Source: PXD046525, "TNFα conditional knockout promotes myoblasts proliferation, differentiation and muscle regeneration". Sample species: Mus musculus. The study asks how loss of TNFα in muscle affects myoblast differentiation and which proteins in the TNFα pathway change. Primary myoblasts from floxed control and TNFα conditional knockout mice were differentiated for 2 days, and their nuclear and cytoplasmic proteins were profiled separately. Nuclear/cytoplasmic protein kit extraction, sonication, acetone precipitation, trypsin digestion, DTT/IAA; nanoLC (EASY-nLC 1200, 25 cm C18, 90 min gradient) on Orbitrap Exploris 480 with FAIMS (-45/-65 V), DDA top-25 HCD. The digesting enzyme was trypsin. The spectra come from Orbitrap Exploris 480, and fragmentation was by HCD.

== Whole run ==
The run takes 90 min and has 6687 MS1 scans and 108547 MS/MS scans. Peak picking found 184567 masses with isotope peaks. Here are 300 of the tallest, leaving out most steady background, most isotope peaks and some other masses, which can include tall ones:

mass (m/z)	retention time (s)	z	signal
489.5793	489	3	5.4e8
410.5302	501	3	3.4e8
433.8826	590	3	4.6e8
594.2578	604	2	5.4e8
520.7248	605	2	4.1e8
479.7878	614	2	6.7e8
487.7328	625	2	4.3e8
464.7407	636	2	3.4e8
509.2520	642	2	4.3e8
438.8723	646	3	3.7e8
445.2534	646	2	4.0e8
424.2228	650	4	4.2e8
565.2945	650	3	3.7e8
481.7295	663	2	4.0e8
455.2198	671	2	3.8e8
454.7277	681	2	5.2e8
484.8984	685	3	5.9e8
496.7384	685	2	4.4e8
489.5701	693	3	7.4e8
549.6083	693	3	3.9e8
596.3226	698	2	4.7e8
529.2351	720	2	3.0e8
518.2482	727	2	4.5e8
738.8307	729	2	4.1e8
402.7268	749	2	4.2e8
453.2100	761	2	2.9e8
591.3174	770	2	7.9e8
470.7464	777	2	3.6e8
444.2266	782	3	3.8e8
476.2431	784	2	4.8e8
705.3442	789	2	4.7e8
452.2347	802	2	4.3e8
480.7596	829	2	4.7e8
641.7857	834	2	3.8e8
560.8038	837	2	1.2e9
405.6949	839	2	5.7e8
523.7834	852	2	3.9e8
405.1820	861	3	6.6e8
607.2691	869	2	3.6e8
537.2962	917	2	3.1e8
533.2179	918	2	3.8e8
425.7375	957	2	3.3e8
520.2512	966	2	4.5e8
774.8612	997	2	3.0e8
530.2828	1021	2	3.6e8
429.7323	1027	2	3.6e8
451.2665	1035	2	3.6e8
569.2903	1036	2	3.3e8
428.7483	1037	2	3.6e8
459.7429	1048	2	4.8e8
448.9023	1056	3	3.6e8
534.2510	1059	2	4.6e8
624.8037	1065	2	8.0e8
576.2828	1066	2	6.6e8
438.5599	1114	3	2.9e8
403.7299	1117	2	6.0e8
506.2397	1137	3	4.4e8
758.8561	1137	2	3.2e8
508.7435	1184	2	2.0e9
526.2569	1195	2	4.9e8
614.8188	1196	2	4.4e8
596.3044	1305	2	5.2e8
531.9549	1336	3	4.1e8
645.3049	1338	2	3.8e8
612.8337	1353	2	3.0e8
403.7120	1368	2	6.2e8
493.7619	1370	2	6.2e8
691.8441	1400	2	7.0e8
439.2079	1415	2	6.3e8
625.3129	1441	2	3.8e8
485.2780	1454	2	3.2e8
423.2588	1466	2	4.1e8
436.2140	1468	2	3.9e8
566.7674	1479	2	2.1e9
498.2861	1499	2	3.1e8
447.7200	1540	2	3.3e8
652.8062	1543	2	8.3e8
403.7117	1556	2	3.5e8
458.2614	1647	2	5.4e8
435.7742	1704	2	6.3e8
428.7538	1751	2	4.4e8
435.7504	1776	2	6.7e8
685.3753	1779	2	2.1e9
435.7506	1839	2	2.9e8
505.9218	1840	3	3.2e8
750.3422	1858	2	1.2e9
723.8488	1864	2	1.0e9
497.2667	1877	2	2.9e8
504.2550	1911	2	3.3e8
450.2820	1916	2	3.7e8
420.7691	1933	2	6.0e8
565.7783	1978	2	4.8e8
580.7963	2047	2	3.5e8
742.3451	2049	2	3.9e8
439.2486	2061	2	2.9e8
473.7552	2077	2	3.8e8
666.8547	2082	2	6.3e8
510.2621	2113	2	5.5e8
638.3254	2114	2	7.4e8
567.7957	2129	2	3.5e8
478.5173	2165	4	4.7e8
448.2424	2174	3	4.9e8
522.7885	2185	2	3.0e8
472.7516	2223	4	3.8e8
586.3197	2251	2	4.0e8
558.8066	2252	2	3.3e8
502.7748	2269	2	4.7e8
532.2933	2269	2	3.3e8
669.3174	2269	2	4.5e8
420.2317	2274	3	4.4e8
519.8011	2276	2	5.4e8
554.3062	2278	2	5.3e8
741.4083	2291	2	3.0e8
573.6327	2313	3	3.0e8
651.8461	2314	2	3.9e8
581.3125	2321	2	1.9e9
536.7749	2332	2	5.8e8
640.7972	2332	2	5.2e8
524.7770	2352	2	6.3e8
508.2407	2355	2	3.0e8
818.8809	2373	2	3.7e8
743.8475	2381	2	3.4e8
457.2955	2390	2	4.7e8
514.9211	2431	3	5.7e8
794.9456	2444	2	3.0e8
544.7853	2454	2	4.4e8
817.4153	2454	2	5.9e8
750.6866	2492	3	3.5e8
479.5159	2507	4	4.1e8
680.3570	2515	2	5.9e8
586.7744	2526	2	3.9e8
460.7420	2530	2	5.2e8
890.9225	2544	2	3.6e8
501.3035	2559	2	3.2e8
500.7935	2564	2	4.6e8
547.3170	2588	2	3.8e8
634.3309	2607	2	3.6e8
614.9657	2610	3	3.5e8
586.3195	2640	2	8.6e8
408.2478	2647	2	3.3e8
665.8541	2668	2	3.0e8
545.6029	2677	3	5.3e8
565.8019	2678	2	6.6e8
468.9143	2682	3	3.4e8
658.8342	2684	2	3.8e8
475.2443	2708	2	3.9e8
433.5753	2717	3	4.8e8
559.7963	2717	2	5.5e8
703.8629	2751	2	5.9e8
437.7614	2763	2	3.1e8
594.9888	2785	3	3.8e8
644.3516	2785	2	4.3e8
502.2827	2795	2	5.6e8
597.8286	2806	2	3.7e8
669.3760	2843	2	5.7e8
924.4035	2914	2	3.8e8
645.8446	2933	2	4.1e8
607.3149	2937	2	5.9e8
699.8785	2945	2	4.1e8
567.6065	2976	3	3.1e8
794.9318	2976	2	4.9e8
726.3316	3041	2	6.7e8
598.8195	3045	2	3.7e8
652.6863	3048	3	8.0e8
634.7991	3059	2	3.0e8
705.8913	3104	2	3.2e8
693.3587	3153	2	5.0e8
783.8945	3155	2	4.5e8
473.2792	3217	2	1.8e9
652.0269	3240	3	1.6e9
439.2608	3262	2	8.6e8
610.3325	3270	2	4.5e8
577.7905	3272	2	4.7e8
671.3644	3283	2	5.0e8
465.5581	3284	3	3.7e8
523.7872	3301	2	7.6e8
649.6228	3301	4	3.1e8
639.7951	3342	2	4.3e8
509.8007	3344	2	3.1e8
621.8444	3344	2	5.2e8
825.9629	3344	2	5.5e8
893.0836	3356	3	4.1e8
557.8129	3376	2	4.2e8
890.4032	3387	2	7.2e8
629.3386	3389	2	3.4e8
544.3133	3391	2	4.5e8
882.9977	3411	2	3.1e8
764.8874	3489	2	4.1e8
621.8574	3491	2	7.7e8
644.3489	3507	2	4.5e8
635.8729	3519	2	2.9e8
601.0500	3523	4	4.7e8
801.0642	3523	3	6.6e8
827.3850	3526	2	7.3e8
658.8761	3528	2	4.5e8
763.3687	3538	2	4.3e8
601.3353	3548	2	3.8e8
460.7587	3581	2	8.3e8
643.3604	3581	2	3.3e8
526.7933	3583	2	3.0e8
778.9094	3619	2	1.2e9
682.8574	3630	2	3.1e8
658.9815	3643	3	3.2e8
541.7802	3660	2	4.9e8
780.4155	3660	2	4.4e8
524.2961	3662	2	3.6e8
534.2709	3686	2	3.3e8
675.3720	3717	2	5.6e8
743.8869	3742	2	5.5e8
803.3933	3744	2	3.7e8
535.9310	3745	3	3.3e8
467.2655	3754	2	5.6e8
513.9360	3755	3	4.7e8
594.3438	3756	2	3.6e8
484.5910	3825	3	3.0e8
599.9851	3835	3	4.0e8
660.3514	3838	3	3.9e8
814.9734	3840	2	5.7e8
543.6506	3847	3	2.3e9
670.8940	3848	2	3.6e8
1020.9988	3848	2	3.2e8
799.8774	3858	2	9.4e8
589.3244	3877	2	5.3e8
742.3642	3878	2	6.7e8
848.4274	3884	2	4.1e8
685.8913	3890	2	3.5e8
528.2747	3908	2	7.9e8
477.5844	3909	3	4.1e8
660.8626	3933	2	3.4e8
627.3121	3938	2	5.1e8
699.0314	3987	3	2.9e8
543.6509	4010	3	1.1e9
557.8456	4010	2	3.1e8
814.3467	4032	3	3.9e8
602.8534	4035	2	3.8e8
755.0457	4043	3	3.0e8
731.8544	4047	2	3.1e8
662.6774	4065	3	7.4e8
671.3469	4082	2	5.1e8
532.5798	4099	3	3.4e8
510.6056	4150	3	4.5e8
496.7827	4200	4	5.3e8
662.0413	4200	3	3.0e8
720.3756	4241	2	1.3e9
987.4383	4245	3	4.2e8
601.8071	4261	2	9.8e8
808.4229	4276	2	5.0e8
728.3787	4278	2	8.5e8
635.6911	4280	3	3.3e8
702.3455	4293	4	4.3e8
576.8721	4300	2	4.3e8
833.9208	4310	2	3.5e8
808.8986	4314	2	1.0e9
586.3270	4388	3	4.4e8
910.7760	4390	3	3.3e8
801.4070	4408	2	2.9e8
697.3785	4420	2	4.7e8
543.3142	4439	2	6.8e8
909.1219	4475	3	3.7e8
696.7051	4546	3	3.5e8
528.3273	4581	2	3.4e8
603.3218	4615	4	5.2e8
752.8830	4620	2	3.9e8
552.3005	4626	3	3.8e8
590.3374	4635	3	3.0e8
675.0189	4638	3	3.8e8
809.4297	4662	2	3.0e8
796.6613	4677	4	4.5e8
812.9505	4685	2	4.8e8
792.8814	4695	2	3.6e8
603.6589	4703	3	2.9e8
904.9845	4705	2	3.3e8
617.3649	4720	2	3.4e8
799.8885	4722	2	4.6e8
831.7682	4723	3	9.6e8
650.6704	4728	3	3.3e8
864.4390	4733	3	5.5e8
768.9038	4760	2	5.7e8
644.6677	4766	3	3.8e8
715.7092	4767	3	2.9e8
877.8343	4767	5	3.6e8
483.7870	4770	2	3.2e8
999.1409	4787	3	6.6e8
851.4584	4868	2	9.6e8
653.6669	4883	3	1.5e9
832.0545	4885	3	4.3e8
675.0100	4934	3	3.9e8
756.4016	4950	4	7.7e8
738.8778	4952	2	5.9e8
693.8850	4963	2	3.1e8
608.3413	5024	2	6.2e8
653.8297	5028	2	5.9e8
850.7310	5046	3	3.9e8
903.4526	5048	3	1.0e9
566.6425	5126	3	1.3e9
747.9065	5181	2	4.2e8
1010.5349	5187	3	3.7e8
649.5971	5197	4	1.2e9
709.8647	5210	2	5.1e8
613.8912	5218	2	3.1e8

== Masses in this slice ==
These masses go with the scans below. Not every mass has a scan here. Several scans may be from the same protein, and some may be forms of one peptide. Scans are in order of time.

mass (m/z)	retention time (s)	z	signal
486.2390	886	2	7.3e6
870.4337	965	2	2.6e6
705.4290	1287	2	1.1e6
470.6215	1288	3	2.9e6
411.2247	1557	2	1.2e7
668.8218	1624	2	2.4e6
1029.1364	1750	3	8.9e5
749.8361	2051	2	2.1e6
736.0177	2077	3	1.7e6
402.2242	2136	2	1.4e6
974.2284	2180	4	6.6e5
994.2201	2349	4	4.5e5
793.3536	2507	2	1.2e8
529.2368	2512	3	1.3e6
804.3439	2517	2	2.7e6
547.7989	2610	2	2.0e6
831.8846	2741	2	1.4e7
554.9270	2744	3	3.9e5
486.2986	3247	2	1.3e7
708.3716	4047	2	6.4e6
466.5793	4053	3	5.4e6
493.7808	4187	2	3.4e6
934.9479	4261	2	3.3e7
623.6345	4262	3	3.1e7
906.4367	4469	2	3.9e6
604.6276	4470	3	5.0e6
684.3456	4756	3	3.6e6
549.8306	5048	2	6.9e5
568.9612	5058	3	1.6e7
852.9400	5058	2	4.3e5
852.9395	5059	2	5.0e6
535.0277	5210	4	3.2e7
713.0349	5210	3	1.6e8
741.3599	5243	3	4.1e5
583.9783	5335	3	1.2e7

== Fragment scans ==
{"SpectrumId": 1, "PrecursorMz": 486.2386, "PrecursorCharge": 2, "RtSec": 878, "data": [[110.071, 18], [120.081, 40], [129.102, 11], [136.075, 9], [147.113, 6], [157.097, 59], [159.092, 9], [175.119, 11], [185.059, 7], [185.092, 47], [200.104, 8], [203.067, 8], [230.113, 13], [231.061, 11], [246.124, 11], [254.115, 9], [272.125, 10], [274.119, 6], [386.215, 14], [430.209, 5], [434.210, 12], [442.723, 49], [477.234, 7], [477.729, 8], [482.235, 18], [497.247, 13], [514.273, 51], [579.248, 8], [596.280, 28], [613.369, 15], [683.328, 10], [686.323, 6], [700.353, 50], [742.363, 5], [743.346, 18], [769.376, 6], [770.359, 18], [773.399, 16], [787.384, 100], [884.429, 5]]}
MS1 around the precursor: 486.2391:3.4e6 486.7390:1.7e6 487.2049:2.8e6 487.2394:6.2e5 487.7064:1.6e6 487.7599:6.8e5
Peak annotations:
  157.097 a2
  159.092 W immonium
  185.092 b2
  230.113 y2
  246.124 SW-CO internal
  254.115 b3-H2O
  272.125 b3
  274.119 SW internal
  386.215 y3
  434.210 y7-NH3^2+
  442.723 y7^2+
  477.234 precursor-H2O^2+
  477.729 precursor-NH3^2+
  497.247 y4-NH3
  514.273 y4
  683.328 y5-NH3
  700.353 y5
  742.363 b6
  769.376 y6-H2O
  770.359 y6-NH3
  787.384 y6
  884.429 y7
Shortlist:
* SPSWQRPN 0.99

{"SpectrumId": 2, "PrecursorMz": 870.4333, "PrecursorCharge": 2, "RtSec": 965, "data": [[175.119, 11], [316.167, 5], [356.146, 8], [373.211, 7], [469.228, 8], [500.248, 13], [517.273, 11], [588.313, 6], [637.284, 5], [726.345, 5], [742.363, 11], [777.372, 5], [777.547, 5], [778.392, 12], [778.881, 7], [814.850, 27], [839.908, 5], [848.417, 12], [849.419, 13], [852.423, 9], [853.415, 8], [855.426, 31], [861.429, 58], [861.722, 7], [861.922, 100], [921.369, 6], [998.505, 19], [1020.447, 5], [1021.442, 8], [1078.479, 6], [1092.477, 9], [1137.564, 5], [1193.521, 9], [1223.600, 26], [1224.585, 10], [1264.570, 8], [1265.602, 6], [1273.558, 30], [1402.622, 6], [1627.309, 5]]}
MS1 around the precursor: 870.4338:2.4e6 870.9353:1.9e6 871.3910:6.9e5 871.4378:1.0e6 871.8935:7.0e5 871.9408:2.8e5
Peak annotations:
  175.119 y1
  316.167 y3-NH3
  500.248 y5-NH3
  517.273 y5
  588.313 y6
  742.363 b6
  778.392 y14^2+
  861.429 precursor-H2O^2+
  861.922 precursor-NH3^2+
  998.505 y10
  1137.564 y11-NH3
  1223.600 b11
Shortlist:
* SPSWQRPNQAAPSTGR 0.90

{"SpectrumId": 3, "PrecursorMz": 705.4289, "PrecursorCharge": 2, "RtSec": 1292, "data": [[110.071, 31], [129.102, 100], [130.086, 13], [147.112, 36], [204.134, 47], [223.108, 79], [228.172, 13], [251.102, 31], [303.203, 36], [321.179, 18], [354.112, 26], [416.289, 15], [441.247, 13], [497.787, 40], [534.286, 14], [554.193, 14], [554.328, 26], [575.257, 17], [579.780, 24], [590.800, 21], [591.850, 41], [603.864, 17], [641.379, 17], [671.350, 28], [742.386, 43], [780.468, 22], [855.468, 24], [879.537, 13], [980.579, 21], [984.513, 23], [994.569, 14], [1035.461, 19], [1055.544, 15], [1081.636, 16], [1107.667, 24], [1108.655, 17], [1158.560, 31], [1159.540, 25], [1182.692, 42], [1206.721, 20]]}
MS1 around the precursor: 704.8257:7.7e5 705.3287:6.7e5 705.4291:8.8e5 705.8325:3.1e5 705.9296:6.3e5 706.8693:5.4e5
Peak annotations:
  110.071 H immonium
  129.102 y1-H2O
  130.086 y1-NH3
  147.112 y1
  204.134 y2
  228.172 b2
  303.203 y3
  416.289 y4
  441.247 b8^2+
  497.787 b9^2+
  554.328 b10^2+
  591.850 y11^2+
  603.864 b11^2+
  641.379 y12^2+
  780.468 y7
  879.537 y8
  980.579 y9
  994.569 b9
  1081.636 y10
  1107.667 b10
  1182.692 y11
  1206.721 b11
Shortlist:
* KVTTTVHNIIVGK 0.99

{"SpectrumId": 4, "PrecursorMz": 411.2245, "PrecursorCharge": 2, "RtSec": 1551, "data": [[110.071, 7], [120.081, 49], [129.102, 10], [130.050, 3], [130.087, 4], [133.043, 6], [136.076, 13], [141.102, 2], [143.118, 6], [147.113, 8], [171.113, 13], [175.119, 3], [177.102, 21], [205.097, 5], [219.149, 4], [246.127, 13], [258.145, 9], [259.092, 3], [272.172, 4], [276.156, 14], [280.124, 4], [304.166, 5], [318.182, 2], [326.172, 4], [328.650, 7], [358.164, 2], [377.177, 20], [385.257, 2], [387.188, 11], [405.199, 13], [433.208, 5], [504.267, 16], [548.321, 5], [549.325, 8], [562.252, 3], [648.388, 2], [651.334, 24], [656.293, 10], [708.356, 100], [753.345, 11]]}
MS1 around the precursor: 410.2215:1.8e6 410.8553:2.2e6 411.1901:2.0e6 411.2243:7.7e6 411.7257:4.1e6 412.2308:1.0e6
Peak annotations:
  120.081 F immonium
  129.102 y1-H2O
  130.087 y1-NH3
  143.118 a2
  147.113 y1
  171.113 b2
  177.102 GF-CO internal
  205.097 GF internal
  258.145 y2-H2O
  259.092 EE internal
  276.156 y2
  304.166 GFV internal
  318.182 b3
  326.172 y5^2+
  358.164 VEE internal
  387.188 y3-H2O
  405.199 y3
  433.208 GFVE internal
  504.267 y4
  651.334 y5
  708.356 y6
Shortlist:
* IGFVEEK 0.99

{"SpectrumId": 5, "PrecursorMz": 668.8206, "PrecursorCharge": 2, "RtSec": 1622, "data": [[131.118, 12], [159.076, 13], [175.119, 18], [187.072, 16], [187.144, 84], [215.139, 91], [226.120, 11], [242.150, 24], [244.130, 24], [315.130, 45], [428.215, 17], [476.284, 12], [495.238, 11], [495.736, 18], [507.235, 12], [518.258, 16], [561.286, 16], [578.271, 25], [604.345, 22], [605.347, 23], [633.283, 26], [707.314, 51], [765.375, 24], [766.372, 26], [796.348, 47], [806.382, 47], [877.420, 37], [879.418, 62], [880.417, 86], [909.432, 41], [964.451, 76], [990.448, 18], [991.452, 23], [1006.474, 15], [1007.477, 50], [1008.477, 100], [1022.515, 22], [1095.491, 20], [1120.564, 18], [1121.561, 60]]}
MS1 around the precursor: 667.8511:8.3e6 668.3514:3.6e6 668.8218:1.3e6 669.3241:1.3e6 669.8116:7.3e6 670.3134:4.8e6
Peak annotations:
  159.076 a2
  187.072 b2
  244.130 y2-NH3
  315.130 b3
  428.215 b4
  518.258 y5
  633.283 y6
  796.348 y7
  909.432 y8
  1022.515 y9
Shortlist:
* DAQILYN(+0.98)AGENK 0.98

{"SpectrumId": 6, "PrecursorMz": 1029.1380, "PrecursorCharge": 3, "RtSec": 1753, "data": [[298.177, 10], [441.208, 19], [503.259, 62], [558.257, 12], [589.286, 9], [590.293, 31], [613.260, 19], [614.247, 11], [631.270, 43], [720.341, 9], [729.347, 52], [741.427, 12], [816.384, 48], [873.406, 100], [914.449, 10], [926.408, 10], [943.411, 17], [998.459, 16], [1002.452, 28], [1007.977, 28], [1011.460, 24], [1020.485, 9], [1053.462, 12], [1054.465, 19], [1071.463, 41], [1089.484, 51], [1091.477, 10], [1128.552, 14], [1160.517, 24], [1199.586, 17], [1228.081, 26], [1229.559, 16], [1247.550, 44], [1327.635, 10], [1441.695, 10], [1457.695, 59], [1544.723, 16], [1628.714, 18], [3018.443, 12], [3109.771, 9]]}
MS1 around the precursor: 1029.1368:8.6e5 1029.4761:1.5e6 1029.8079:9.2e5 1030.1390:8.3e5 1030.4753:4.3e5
Peak annotations:
  298.177 SPL internal
  441.208 PSQQ internal
  503.259 y5
  590.293 y6
  613.260 b6-H2O
  614.247 b6-NH3
  631.270 b6
  720.341 y15-H2O^2+
  729.347 y15^2+
  816.384 y8
  873.406 y9
  943.411 b9
  1002.452 y10
  1007.977 y22^2+
  1053.462 b10-H2O
  1071.463 b10
  1089.484 y11
  1160.517 y12
  1228.081 y26^2+
  1229.559 y13-H2O
  1247.550 y13
  1457.695 y15
  1544.723 y16
  1628.714 b17
Shortlist:
* ANSTQEPSQQPASSGASPLSASEGPESPGSSR 0.90

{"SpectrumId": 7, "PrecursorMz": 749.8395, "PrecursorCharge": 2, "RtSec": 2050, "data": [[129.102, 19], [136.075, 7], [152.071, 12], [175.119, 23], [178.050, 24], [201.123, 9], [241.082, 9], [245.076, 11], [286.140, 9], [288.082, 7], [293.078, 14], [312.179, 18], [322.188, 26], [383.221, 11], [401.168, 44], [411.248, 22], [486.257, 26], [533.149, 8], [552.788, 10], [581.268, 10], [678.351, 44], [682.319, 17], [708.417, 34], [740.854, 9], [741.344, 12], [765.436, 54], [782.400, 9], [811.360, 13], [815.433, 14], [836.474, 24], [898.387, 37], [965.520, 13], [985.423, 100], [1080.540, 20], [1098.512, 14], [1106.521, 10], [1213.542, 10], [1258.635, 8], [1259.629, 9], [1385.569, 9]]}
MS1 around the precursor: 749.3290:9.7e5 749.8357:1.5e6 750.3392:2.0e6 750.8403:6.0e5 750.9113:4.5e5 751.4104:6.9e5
Peak annotations:
  175.119 y1
  286.140 b3
  288.082 GDD internal
  322.188 y2
  401.168 b4
  581.268 y5
  682.319 y6
  811.360 y7
  898.387 y8
  985.423 y9
  1098.512 y10
  1213.542 y11
  1385.569 y13
Shortlist:
* LGDDISSETSGDFR 0.99

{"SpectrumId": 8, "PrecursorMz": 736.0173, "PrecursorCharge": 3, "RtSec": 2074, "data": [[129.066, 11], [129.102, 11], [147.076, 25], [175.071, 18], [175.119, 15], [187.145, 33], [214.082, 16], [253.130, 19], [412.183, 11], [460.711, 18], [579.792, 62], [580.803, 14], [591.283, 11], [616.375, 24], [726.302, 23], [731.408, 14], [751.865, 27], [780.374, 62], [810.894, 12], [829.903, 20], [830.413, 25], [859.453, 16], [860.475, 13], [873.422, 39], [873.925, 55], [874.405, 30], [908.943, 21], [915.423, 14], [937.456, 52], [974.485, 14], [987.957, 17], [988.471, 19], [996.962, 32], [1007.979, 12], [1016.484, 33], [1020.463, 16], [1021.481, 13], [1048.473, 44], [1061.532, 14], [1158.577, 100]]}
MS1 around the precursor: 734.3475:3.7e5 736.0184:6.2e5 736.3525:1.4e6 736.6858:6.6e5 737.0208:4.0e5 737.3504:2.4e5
Peak annotations: none made
Shortlist: unidentified

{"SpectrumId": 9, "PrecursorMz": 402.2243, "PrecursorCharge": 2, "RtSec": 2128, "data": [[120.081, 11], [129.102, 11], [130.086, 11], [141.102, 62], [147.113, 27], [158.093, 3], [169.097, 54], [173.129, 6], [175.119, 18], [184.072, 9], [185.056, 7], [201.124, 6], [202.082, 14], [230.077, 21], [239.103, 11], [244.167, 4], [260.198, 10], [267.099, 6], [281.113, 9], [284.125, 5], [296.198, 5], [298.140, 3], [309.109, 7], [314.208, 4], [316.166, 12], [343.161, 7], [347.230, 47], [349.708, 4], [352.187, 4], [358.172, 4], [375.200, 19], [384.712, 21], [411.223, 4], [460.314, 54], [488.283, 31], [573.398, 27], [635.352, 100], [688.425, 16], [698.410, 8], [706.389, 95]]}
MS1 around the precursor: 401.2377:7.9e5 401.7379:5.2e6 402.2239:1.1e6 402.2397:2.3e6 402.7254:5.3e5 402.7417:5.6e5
Peak annotations:
  120.081 F immonium
  141.102 a2
  158.093 y1-NH3
  169.097 b2
  175.119 y1
  316.166 b3
  358.172 y3-NH3
  375.200 y3
  488.283 y4
  635.352 y5
  706.389 y6
Shortlist:
* PAFLAER 0.99

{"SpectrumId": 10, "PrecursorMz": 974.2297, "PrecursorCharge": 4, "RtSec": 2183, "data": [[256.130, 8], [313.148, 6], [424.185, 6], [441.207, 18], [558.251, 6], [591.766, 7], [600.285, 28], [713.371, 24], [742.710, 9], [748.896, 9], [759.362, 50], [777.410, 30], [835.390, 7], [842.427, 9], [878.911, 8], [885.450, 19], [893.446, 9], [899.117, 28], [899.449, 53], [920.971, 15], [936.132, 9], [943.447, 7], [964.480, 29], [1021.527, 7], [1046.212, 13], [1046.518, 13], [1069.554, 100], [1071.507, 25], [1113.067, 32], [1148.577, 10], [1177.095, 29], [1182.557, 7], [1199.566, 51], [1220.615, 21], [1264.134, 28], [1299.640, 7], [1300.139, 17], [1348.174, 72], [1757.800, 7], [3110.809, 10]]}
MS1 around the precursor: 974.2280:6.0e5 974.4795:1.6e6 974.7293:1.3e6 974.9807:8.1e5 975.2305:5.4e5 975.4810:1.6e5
Peak annotations:
  256.130 PAS internal
  441.207 PSQQ internal
  591.766 b11-NH3^2+
  600.285 b11^2+
  713.371 y22^3+
  748.896 y15^2+
  759.362 b7
  777.410 y16^2+
  835.390 b17^2+
  878.911 b18^2+
  885.450 y18^2+
  899.117 y29^3+
  899.449 y29^3+ isotope
  920.971 y19^2+
  943.447 b9
  964.480 y20^2+
  1069.554 y22^2+
  1071.507 b10
  1113.067 y23^2+
  1148.577 y24^2+
  1177.095 y25^2+
  1182.557 b11-NH3
  1199.566 b11
  1220.615 y26^2+
  1264.134 y27^2+
  1299.640 y28^2+
  1300.139 y28^2+ isotope
  1348.174 y29^2+
Shortlist:
* KANSTQEPSQQPASSGASPLSASEGPESPGSSRPSVAGLR 0.90

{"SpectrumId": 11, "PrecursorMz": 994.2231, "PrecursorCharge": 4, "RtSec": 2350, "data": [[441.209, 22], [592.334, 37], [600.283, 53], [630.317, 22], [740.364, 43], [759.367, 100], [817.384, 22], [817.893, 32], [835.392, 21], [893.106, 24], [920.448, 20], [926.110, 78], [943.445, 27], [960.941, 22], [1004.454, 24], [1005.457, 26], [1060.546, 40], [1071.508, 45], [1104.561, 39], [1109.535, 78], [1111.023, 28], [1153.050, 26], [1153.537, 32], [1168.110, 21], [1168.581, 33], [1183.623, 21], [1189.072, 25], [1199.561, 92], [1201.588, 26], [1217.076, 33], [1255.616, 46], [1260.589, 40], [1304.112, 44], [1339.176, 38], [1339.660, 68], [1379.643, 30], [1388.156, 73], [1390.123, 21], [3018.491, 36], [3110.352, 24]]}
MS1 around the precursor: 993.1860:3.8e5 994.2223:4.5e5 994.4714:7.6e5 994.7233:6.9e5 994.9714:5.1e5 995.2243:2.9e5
Relative to scan 10, this peptide measures about 79.97 Da heavier. Shared peaks include that scan's b7, b9, b10, b11, b11^2+ and b17^2+. Moved by the same mass, divided by the ion's charge: that scan's y16^2+ to 817.384, y19^2+ to 960.941, y20^2+ to 1004.454, y22^2+ to 1109.535, y23^2+ to 1153.050.
Peak annotations:
  441.209 PSQQ internal
  592.334 y12^2+
  600.283 b11^2+
  630.317 b6
  740.364 y14^2+
  759.367 b7
  817.384 y16^2+
  817.893 y16^2+ isotope
  835.392 b17^2+
  943.445 b9
  960.941 y19^2+
  1004.454 y20^2+
  1060.546 y22-H3PO4^2+
  1071.508 b10
  1109.535 y22^2+
  1153.050 y23^2+
  1199.561 b11
  1217.076 y25^2+
  1260.589 y26^2+
  1304.112 y27^2+
  1339.176 y29-H3PO4^2+
  1379.643 y29-NH3^2+
  1388.156 y29^2+
Shortlist:
* KANSTQEPSQQPASSGASPLSASEGPES(+79.97)PGSSRPSVAGLR 0.80
* KANSTQEPSQQPASSGASPLSAS(+79.97)EGPESPGSSRPSVAGLR 0.05
* something unlisted 0.15
Same sequence; the site is what is uncertain.

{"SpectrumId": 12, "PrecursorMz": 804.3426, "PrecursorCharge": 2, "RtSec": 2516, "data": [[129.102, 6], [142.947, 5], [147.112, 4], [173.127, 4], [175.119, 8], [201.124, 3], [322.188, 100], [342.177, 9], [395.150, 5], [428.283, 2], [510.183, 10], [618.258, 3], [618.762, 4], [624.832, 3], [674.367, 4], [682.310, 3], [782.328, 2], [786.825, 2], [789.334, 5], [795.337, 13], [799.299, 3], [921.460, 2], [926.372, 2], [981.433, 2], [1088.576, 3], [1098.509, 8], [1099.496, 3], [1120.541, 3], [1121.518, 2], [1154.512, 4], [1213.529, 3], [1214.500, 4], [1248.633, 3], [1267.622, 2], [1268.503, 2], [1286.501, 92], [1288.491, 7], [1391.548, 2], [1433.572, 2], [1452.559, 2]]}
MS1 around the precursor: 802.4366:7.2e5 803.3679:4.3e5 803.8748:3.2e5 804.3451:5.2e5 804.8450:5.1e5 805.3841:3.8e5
Peak annotations:
  173.127 a2
  175.119 y1
  201.124 b2
  322.188 y2
  395.150 b4
  510.183 b5
  682.310 y6
  795.337 precursor-H2O^2+
  926.372 b9
  1098.509 y10
  1213.529 y11
  1268.503 b13-H2O
  1286.501 b13
  1433.572 b14
Shortlist:
* SLGDDISSETSGDFR + a sodium ion in place of a proton (+21.982 Da) (site open) 0.40
* something unlisted 0.60

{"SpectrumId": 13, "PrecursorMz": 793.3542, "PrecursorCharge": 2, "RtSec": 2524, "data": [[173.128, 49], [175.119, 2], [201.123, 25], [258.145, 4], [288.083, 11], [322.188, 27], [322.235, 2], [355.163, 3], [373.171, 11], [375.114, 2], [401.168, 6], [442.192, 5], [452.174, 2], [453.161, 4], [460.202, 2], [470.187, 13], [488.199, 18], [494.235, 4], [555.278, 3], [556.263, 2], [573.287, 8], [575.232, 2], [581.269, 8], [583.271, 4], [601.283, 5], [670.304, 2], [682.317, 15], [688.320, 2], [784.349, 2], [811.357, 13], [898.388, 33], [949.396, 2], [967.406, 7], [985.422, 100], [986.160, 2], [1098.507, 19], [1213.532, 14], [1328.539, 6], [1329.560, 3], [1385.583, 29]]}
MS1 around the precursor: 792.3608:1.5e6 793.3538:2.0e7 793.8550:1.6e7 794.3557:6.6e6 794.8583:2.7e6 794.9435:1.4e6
Compared with scan 7, this peptide measures about 87.03 Da heavier. Shared peaks include that scan's y5, y6, y7, y8, y9, y10, y11 and y13. Moved by the same mass: scan 7's b3 to 373.171 (b4 here), b4 to 488.199 (b5 here).
Peak annotations:
  173.128 a2
  175.119 y1
  201.123 b2
  258.145 b3
  288.083 GDD internal
  322.188 y2
  355.163 b4-H2O
  373.171 b4
  401.168 LGDD internal
  460.202 a5
  470.187 b5-H2O
  488.199 b5
  494.235 y4
  573.287 a6
  581.269 y5
  583.271 b6-H2O
  601.283 b6
  670.304 b7-H2O
  682.317 y6
  688.320 b7
  784.349 precursor-H2O^2+
  811.357 y7
  898.388 y8
  967.406 y9-H2O
  985.422 y9
  1098.507 y10
  1213.532 y11
  1385.583 y13
Shortlist:
* SLGDDISSETSGDFR 0.99

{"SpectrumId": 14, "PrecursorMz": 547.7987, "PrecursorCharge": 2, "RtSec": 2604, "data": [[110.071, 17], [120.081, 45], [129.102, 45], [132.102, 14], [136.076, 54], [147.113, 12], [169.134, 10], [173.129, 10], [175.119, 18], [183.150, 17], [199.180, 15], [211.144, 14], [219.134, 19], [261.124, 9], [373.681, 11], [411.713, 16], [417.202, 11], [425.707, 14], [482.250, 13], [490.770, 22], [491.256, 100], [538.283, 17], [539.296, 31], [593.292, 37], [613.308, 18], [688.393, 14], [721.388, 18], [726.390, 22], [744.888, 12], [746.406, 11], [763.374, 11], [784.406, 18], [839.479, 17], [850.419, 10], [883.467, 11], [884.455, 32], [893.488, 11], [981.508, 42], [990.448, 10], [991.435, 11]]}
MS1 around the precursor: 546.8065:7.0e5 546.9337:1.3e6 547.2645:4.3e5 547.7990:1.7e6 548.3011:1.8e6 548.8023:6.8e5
Peak annotations:
  132.102 y1
  136.076 Y immonium
  183.150 a2
  211.144 b2
  219.134 y2
  261.124 PY internal
  482.250 b8^2+
  491.256 y8^2+
  593.292 y5
  721.388 y6
  763.374 PYKPNY internal
  884.455 y7
  981.508 y8
Shortlist:
* IPYKPNYSL 0.99

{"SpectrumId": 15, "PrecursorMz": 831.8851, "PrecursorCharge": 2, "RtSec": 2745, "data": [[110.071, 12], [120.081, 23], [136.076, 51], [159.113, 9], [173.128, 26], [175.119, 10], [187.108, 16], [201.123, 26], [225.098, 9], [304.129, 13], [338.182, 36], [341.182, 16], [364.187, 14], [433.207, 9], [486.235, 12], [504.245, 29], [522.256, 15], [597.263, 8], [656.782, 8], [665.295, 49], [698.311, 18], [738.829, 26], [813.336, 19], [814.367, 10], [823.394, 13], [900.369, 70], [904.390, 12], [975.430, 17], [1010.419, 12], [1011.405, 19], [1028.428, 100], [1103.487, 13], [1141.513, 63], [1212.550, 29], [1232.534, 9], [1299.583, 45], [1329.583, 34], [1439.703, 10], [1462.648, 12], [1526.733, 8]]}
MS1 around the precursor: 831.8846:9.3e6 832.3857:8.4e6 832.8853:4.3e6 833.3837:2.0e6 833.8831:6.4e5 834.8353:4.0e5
Peak annotations:
  136.076 Y immonium
  173.128 a2
  175.119 y1
  201.123 b2
  338.182 y2
  364.187 b3
  433.207 b4-H2O
  504.245 b5-H2O
  522.256 b5
  597.263 y5
  698.311 y6
  813.336 y7
  900.369 y8
  1010.419 y9-H2O
  1011.405 y9-NH3
  1028.428 y9
  1141.513 y10
  1212.550 y11
  1299.583 y12
  1462.648 y13
Shortlist:
* SLYSAIQSDTSGDYR 0.99

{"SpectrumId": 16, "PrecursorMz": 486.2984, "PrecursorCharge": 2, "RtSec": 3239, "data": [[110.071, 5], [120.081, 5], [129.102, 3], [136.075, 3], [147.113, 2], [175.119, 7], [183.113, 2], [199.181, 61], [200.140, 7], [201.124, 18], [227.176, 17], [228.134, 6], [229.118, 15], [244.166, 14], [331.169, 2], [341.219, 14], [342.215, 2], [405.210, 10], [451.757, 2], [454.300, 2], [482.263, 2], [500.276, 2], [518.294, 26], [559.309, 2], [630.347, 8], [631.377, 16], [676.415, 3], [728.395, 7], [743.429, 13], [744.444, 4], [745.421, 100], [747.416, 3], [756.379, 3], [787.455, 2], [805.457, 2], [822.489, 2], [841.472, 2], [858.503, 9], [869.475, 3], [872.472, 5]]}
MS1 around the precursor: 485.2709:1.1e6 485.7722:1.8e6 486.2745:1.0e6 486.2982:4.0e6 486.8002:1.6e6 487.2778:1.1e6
Peak annotations:
  175.119 y1
  199.181 a2
  200.140 IN-CO internal
  227.176 b2
  228.134 IN internal
  341.219 b3
  405.210 y3
  454.300 b4
  518.294 y4
  631.377 y5
  728.395 y6-NH3
  745.421 y6
  841.472 y7-NH3
  858.503 y7
Shortlist:
* LINILTER 0.99

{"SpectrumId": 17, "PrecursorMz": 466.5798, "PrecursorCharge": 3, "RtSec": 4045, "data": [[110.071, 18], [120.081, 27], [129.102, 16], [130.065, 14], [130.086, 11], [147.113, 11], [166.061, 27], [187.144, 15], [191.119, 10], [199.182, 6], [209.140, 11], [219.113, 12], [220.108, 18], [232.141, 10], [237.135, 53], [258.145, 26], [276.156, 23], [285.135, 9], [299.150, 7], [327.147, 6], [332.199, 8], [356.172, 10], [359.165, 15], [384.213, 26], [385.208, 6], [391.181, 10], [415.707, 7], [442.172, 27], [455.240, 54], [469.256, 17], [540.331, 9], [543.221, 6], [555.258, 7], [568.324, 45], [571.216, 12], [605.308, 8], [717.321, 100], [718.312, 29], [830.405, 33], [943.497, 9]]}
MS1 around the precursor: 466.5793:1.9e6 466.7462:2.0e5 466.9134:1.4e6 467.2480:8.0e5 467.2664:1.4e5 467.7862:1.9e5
Peak annotations:
  110.071 H immonium
  120.081 F immonium
  129.102 y1-H2O
  130.086 y1-NH3
  147.113 y1
  191.119 FA-CO internal
  209.140 a2
  219.113 FA internal
  237.135 b2
  258.145 y2-H2O
  276.156 y2
  285.135 HF internal
  327.147 GT(-18.01)W internal
  332.199 b6-H2O^2+
  356.172 HFA internal
  359.165 y6^2+
  391.181 y3
  415.707 y7^2+
  442.172 GT(-18.01)WD internal
  455.240 b4
  469.256 HFAL internal
  540.331 a5
  568.324 b5
  717.321 y6
  830.405 y7
  943.497 y8
Shortlist:
* VHFALLGT(-18.01)WDEK 0.85
* something unlisted 0.15

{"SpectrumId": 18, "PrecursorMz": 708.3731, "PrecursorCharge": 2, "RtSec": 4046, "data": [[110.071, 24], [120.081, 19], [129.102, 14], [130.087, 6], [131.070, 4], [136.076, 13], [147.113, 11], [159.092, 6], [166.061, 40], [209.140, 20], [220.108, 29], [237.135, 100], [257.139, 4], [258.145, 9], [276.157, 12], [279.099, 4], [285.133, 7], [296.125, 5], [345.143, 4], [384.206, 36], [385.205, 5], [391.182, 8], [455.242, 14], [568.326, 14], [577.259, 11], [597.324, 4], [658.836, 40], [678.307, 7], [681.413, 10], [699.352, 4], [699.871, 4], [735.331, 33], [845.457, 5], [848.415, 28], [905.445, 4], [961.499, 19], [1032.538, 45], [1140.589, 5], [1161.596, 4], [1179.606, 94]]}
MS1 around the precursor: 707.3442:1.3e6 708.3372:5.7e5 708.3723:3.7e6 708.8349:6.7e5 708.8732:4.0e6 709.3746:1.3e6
Compared with scan 17, the neutral mass is about 18.01 Da heavier. Recurring here: that scan's b2, b4, b5, y1, y2 and y3. Shifted by that mass: scan 17's y6 to 735.331, y7 to 848.415, y8 to 961.499.
Peak annotations:
  110.071 H immonium
  120.081 F immonium
  129.102 y1-H2O
  130.087 y1-NH3
  147.113 y1
  159.092 W immonium
  209.140 a2
  237.135 b2
  257.139 HF-CO internal
  258.145 y2-H2O
  276.157 y2
  285.133 HF internal
  384.206 b3
  391.182 y3
  455.242 b4
  568.326 b5
  577.259 y4
  658.836 y11^2+
  678.307 y5
  681.413 b6
  735.331 y6
  848.415 y7
  961.499 y8
  1032.538 y9
  1140.589 b10
  1161.596 y10-H2O
  1179.606 y10
Shortlist:
* VHFALLGTWDEK 0.99

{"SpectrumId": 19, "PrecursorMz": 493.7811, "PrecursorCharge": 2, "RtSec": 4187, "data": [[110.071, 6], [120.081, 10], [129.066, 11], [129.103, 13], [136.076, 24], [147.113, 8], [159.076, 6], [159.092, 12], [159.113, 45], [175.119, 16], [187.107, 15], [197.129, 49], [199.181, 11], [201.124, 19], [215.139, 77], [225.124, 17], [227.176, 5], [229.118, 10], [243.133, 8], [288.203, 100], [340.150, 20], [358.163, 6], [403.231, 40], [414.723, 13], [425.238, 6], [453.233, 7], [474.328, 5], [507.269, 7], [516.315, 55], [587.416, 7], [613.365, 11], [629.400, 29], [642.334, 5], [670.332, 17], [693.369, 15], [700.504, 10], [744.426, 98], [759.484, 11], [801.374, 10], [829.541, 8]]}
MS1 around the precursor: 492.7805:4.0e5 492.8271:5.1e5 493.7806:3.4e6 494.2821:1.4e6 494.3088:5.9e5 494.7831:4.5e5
Peak annotations:
  175.119 y1
  199.181 LL-CO internal
  201.124 ID-CO internal
  215.139 a2
  225.124 b2-H2O
  227.176 LL internal
  229.118 ID internal
  243.133 b2
  288.203 y2
  340.150 b3-H2O
  358.163 b3
  403.231 y3
  453.233 b4-H2O
  516.315 y4
  629.400 y5
  744.426 y6
Shortlist:
* EIDLLDIR 0.95

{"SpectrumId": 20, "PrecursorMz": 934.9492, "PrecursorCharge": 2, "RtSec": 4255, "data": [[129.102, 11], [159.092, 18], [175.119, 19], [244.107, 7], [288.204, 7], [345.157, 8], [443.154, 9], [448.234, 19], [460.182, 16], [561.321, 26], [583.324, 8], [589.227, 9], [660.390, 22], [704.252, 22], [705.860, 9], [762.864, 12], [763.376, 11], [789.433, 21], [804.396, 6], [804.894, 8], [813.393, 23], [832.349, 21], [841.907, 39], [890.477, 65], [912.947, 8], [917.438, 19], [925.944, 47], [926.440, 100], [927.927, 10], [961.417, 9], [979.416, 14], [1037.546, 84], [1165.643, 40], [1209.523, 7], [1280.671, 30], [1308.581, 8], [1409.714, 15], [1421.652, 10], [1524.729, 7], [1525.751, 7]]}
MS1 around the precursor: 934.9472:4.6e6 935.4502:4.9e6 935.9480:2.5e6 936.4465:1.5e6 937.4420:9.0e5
Peak annotations:
  159.092 W immonium
  175.119 y1
  244.107 b2
  288.204 y2
  345.157 b3
  448.234 y3
  460.182 b4
  561.321 y4
  583.324 y9^2+
  589.227 b5
  660.390 y5
  704.252 b6
  762.864 y12^2+
  789.433 y6
  804.396 y13-H2O^2+
  804.894 y13-NH3^2+
  813.393 y13^2+
  832.349 b7
  841.907 y14^2+
  890.477 y7
  925.944 precursor-H2O^2+
  926.440 precursor-NH3^2+
  961.417 b8-H2O
  979.416 b8
  1037.546 y8
  1165.643 y9
  1209.523 b10
  1280.671 y10
  1308.581 b11
  1409.714 y11
  1421.652 b12
  1524.729 y12
Shortlist:
* WGTDEDKFTEVLC(+57.02)LR 0.99

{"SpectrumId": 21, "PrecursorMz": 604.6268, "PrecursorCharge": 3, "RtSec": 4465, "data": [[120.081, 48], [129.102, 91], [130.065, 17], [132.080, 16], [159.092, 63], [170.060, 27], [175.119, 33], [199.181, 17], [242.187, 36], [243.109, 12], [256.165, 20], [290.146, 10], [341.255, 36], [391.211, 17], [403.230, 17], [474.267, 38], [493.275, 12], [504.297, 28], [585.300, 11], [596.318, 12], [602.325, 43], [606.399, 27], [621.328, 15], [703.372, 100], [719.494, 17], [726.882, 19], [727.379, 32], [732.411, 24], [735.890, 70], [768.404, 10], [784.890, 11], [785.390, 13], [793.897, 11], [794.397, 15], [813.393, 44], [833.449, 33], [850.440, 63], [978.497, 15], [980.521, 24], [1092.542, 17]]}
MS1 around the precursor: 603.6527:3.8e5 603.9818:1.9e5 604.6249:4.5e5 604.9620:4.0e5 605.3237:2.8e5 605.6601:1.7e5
Relative to scan 20, the neutral mass is about 57.03 Da lighter. Shared peaks include scan 20's y1. Moved by the same mass: that scan's y3 to 391.211, y4 to 504.297, y6 to 732.411, y7 to 833.449, y8 to 980.521.
Peak annotations:
  120.081 F immonium
  159.092 W immonium
  175.119 y1
  391.211 y3
  504.297 y4
  732.411 y6
  784.890 y13^2+
  785.390 y13^2+ isotope
  813.393 y14^2+
  833.449 y7
  980.521 y8
Shortlist:
* WGTDEDKFTEVLCLR 0.99

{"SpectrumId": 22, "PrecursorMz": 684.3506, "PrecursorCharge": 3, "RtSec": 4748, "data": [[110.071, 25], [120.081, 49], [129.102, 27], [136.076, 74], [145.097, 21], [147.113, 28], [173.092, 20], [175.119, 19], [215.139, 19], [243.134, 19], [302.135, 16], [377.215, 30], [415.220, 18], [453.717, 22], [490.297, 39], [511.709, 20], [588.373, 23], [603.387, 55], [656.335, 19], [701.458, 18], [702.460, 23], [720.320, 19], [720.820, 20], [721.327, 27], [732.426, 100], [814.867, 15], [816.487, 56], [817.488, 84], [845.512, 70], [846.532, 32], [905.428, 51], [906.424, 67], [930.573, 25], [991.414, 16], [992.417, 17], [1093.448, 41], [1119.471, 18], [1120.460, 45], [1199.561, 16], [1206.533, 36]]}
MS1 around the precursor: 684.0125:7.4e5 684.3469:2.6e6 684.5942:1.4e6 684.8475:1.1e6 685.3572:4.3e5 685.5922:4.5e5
Peak annotations:
  175.119 y1
  377.215 y3
  490.297 y4
  511.709 b10^2+
  603.387 y5
  732.426 y6
  845.512 y7
  1093.448 b11
  1206.533 b12
Shortlist:
* SMKGTGTDEDALIEILTTR 0.90

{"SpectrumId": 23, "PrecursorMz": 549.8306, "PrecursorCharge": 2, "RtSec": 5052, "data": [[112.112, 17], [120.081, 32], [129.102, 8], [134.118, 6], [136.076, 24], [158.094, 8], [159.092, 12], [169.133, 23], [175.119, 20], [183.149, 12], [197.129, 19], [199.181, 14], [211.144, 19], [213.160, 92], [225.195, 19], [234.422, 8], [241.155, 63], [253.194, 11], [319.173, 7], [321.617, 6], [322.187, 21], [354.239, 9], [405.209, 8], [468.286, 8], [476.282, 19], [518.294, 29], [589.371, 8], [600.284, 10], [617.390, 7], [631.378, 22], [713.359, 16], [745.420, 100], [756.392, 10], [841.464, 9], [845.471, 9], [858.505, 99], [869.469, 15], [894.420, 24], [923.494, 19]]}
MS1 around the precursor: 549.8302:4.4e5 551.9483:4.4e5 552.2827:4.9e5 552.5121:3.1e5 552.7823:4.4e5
Compared with scan 16, the neutral mass is about 127.06 Da heavier. Recurring here: scan 16's y1, y3, y4, y5, y6 and y7. Moved by the same mass: that scan's b2 to 354.239 (b3 here), b3 to 468.286 (b4 here).
Peak annotations:
  158.094 y1-NH3
  175.119 y1
  213.160 a2
  241.155 b2
  354.239 b3
  405.209 y3
  468.286 b4
  518.294 y4
  631.378 y5
  745.420 y6
  858.505 y7
Shortlist:
* (+26.02)-TLINILTER 0.80
* something unlisted 0.20

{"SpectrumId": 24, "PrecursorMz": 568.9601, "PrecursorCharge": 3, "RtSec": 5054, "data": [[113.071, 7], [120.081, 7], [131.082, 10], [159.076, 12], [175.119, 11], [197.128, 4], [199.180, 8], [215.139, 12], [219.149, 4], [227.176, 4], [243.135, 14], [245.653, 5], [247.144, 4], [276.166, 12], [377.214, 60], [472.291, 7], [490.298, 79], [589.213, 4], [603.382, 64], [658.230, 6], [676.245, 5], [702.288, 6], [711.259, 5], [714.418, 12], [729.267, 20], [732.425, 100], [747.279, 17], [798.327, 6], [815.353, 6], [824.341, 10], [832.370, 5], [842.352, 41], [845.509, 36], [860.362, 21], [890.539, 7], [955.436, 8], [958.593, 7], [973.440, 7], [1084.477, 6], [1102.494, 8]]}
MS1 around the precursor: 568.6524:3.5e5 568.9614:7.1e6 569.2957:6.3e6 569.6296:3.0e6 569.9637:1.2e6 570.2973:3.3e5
Compared with scan 22, this peptide measures about 346.17 Da lighter. Recurring here: scan 22's y1, y3, y4, y5, y6 and y7. Shifted by that mass: scan 22's b11 to 747.279 (b8 here), b12 to 860.362 (b9 here).
Peak annotations:
  131.082 a2
  159.076 b2
  175.119 y1
  197.128 LT-H2O internal
  199.180 LI-CO internal
  215.139 LT internal
  227.176 LI internal
  243.135 IE internal
  245.653 y4^2+
  276.166 y2
  377.214 y3
  472.291 y4-H2O
  490.298 y4
  603.382 y5
  658.230 b7-H2O
  676.245 b7
  714.418 y6-H2O
  729.267 b8-H2O
  732.425 y6
  747.279 b8
  832.370 a9
  842.352 b9-H2O
  845.509 y7
  860.362 b9
  955.436 b10-H2O
  958.593 y8
  973.440 b10
  1084.477 b11-H2O
  1102.494 b11
Shortlist:
* GTGTDEDALIEILTTR 0.99

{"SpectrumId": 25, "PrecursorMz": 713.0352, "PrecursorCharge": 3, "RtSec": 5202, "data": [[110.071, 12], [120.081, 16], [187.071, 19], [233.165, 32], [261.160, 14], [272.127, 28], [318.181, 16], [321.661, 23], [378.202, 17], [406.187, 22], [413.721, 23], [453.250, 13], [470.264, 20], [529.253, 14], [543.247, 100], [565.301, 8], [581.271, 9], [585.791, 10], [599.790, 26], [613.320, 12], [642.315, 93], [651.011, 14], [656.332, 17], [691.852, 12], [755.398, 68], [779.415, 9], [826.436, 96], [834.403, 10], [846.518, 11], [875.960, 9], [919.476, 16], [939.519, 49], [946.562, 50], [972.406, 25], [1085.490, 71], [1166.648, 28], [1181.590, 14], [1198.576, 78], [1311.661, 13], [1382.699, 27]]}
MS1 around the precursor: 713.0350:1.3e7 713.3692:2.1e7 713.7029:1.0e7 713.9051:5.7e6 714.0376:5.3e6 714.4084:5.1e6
Peak annotations:
  110.071 H immonium
  120.081 F immonium
  187.071 b2
  272.127 y4^2+
  321.661 y5^2+
  378.202 y6^2+
  406.187 y3
  413.721 y7^2+
  470.264 y8^2+
  543.247 y4
  581.271 b6
  599.790 b11^2+
  613.320 y16^3+
  642.315 y5
  651.011 y17^3+
  656.332 b12^2+
  691.852 b13^2+
  755.398 y6
  826.436 y7
  875.960 y15^2+
  919.476 y16^2+
  939.519 y8
  972.406 b9
  1085.490 b10
  1198.576 b11
  1311.661 b12
  1382.699 b13
Shortlist:
* GELSGHFEDLLLAIVHC(+57.02)AR 0.99

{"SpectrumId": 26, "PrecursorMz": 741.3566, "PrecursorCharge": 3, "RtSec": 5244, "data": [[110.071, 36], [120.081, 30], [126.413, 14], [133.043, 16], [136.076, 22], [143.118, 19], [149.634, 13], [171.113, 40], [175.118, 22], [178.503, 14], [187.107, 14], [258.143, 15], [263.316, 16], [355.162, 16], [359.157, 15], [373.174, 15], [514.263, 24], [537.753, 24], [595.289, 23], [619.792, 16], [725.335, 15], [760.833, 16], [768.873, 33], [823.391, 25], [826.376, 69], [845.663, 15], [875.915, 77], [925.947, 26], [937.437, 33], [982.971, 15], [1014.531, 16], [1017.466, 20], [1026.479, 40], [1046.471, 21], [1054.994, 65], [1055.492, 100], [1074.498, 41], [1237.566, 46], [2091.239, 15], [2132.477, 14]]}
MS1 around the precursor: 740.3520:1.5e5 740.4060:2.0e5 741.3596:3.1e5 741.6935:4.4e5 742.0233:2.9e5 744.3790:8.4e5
Peak annotations:
  110.071 H immonium
  120.081 F immonium
  136.076 Y immonium
  143.118 a2
  171.113 b2
  175.118 y1
  258.143 b3
  355.162 b4-H2O
  359.157 GSDV internal
  373.174 b4
  537.753 y9^2+
  595.289 y5
  768.873 y12^2+
  823.391 y7
  826.376 y13^2+
  875.915 y14^2+
  937.437 y8
  982.971 y16^2+
  1017.466 y17-H2O^2+
  1026.479 y17^2+
  1046.471 y18-NH3^2+
  1054.994 y18^2+
  1055.492 y18^2+ isotope
  1074.498 y9
  1237.566 y10
Shortlist:
* IGSDVVDWLYHNVEGFTDR 0.99

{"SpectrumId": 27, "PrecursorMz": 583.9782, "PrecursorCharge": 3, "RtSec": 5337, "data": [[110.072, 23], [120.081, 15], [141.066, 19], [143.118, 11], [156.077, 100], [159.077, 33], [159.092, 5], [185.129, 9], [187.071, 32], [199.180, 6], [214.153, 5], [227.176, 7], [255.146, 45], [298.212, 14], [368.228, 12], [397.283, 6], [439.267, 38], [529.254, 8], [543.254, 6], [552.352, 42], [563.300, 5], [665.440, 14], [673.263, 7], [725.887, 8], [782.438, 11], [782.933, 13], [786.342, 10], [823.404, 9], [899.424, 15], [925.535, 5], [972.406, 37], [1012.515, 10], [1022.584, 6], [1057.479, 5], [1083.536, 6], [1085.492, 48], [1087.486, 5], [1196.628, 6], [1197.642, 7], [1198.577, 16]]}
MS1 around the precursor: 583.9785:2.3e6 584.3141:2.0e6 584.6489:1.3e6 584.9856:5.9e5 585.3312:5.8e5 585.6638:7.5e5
Against scan 25, this peptide measures about 387.17 Da lighter. Shared peaks include scan 25's b2, b9, b10 and b11. Moved by the same mass: scan 25's y4 to 156.077 (y1 here), y5 to 255.146 (y2 here), y6 to 368.228 (y3 here), y7 to 439.267 (y4 here), y8 to 552.352 (y5 here).
Peak annotations:
  110.072 H immonium
  120.081 F immonium
  156.077 y1
  159.077 a2
  185.129 LA internal
  187.071 b2
  199.180 LL-CO internal
  227.176 LL internal
  255.146 y2
  298.212 LLA internal
  368.228 y3
  397.283 LAIV internal
  439.267 y4
  543.254 b10^2+
  552.352 y5
  665.440 y6
  725.887 y13^2+
  782.438 y14^2+
  782.933 y14^2+ isotope
  972.406 b9
  1022.584 y9
  1085.492 b10
  1198.577 b11
Shortlist:
* GELSGHFEDLLLAIVH 0.99

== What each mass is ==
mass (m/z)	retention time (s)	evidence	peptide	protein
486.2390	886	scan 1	SPSWQRPN	Pdlim5
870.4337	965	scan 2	SPSWQRPNQAAPSTGR	Pdlim5
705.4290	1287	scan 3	KVTTTVHNIIVGK	Osbp
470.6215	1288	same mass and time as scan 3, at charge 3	KVTTTVHNIIVGK	Osbp
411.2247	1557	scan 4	IGFVEEK	Pdlim5
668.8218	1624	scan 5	DAQILYN(+0.98)AGENK	Anxa3
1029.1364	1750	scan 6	ANSTQEPSQQPASSGASPLSASEGPESPGSSR	Pdlim5
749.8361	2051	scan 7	LGDDISSETSGDFR	Anxa3
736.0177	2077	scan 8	unassigned	-
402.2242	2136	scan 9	PAFLAER	Anxa3
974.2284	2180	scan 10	KANSTQEPSQQPASSGASPLSASEGPESPGSSRPSVAGLR	Pdlim5
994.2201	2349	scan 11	KANSTQEPSQQPASSGASPLSASEGPES(+79.97)PGSSRPSVAGLR (site uncertain)	Pdlim5
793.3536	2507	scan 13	SLGDDISSETSGDFR	Anxa3
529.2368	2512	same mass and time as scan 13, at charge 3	SLGDDISSETSGDFR	Anxa3
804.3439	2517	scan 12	SLGDDISSETSGDFR with a sodium ion in place of a proton (+21.982 Da); the site is not settled (only a guess)	Anxa3, if the peptide is right
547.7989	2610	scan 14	IPYKPNYSL	Osbp
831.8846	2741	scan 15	SLYSAIQSDTSGDYR	Anxa3
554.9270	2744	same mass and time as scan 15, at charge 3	SLYSAIQSDTSGDYR	Anxa3
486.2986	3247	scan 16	LINILTER	Anxa3
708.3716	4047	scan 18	VHFALLGTWDEK	Osbp
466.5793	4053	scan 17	VHFALLGT(-18.01)WDEK	Osbp
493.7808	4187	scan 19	EIDLLDIR	Anxa3 (or a close relative)
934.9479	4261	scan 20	WGTDEDKFTEVLC(+57.02)LR	Anxa3
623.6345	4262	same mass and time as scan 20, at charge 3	WGTDEDKFTEVLC(+57.02)LR	Anxa3
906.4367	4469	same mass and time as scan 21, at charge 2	WGTDEDKFTEVLCLR	Anxa3
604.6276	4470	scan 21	WGTDEDKFTEVLCLR	Anxa3
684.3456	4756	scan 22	SMKGTGTDEDALIEILTTR	Anxa3
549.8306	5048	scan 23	(+26.02)-TLINILTER (uncertain)	Anxa3, if the peptide is right
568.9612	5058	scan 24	GTGTDEDALIEILTTR	Anxa3
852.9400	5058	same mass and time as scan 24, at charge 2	GTGTDEDALIEILTTR	Anxa3
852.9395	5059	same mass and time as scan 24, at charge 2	GTGTDEDALIEILTTR	Anxa3
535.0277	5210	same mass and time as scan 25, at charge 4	GELSGHFEDLLLAIVHC(+57.02)AR	Anxa3
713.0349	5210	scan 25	GELSGHFEDLLLAIVHC(+57.02)AR	Anxa3
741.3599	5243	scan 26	IGSDVVDWLYHNVEGFTDR	Dvl3
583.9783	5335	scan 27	GELSGHFEDLLLAIVH	Anxa3

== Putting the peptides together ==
- Scans 1, 2, 4, 6, 10 and 11: 5 peptides of PDZ and LIM domain protein 5 (Pdlim5, Q8CI51). These scans cover residues 305-344, 359-374 and 451-457 of its 591 residues.
- Scans 3, 14, 17 and 18: 3 peptides of Oxysterol-binding protein 1 (Osbp, Q3B7Z2). These scans cover residues 407-415, 575-587 and 636-647 of its 805 residues.
- Scans 5, 7, 9, 13, 15, 16, 19, 20, 21, 22, 24, 25 and 27: 12 peptides of Annexin A3 (Anxa3, O35639). These scans cover residues 41-48, 102-120, 139-153, 178-204, 230-248, 251-257, 281-288 and 298-312 of its 323 residues. 1 of the peptides could also come from a close relative. Scans 12 and 23 may belong here too.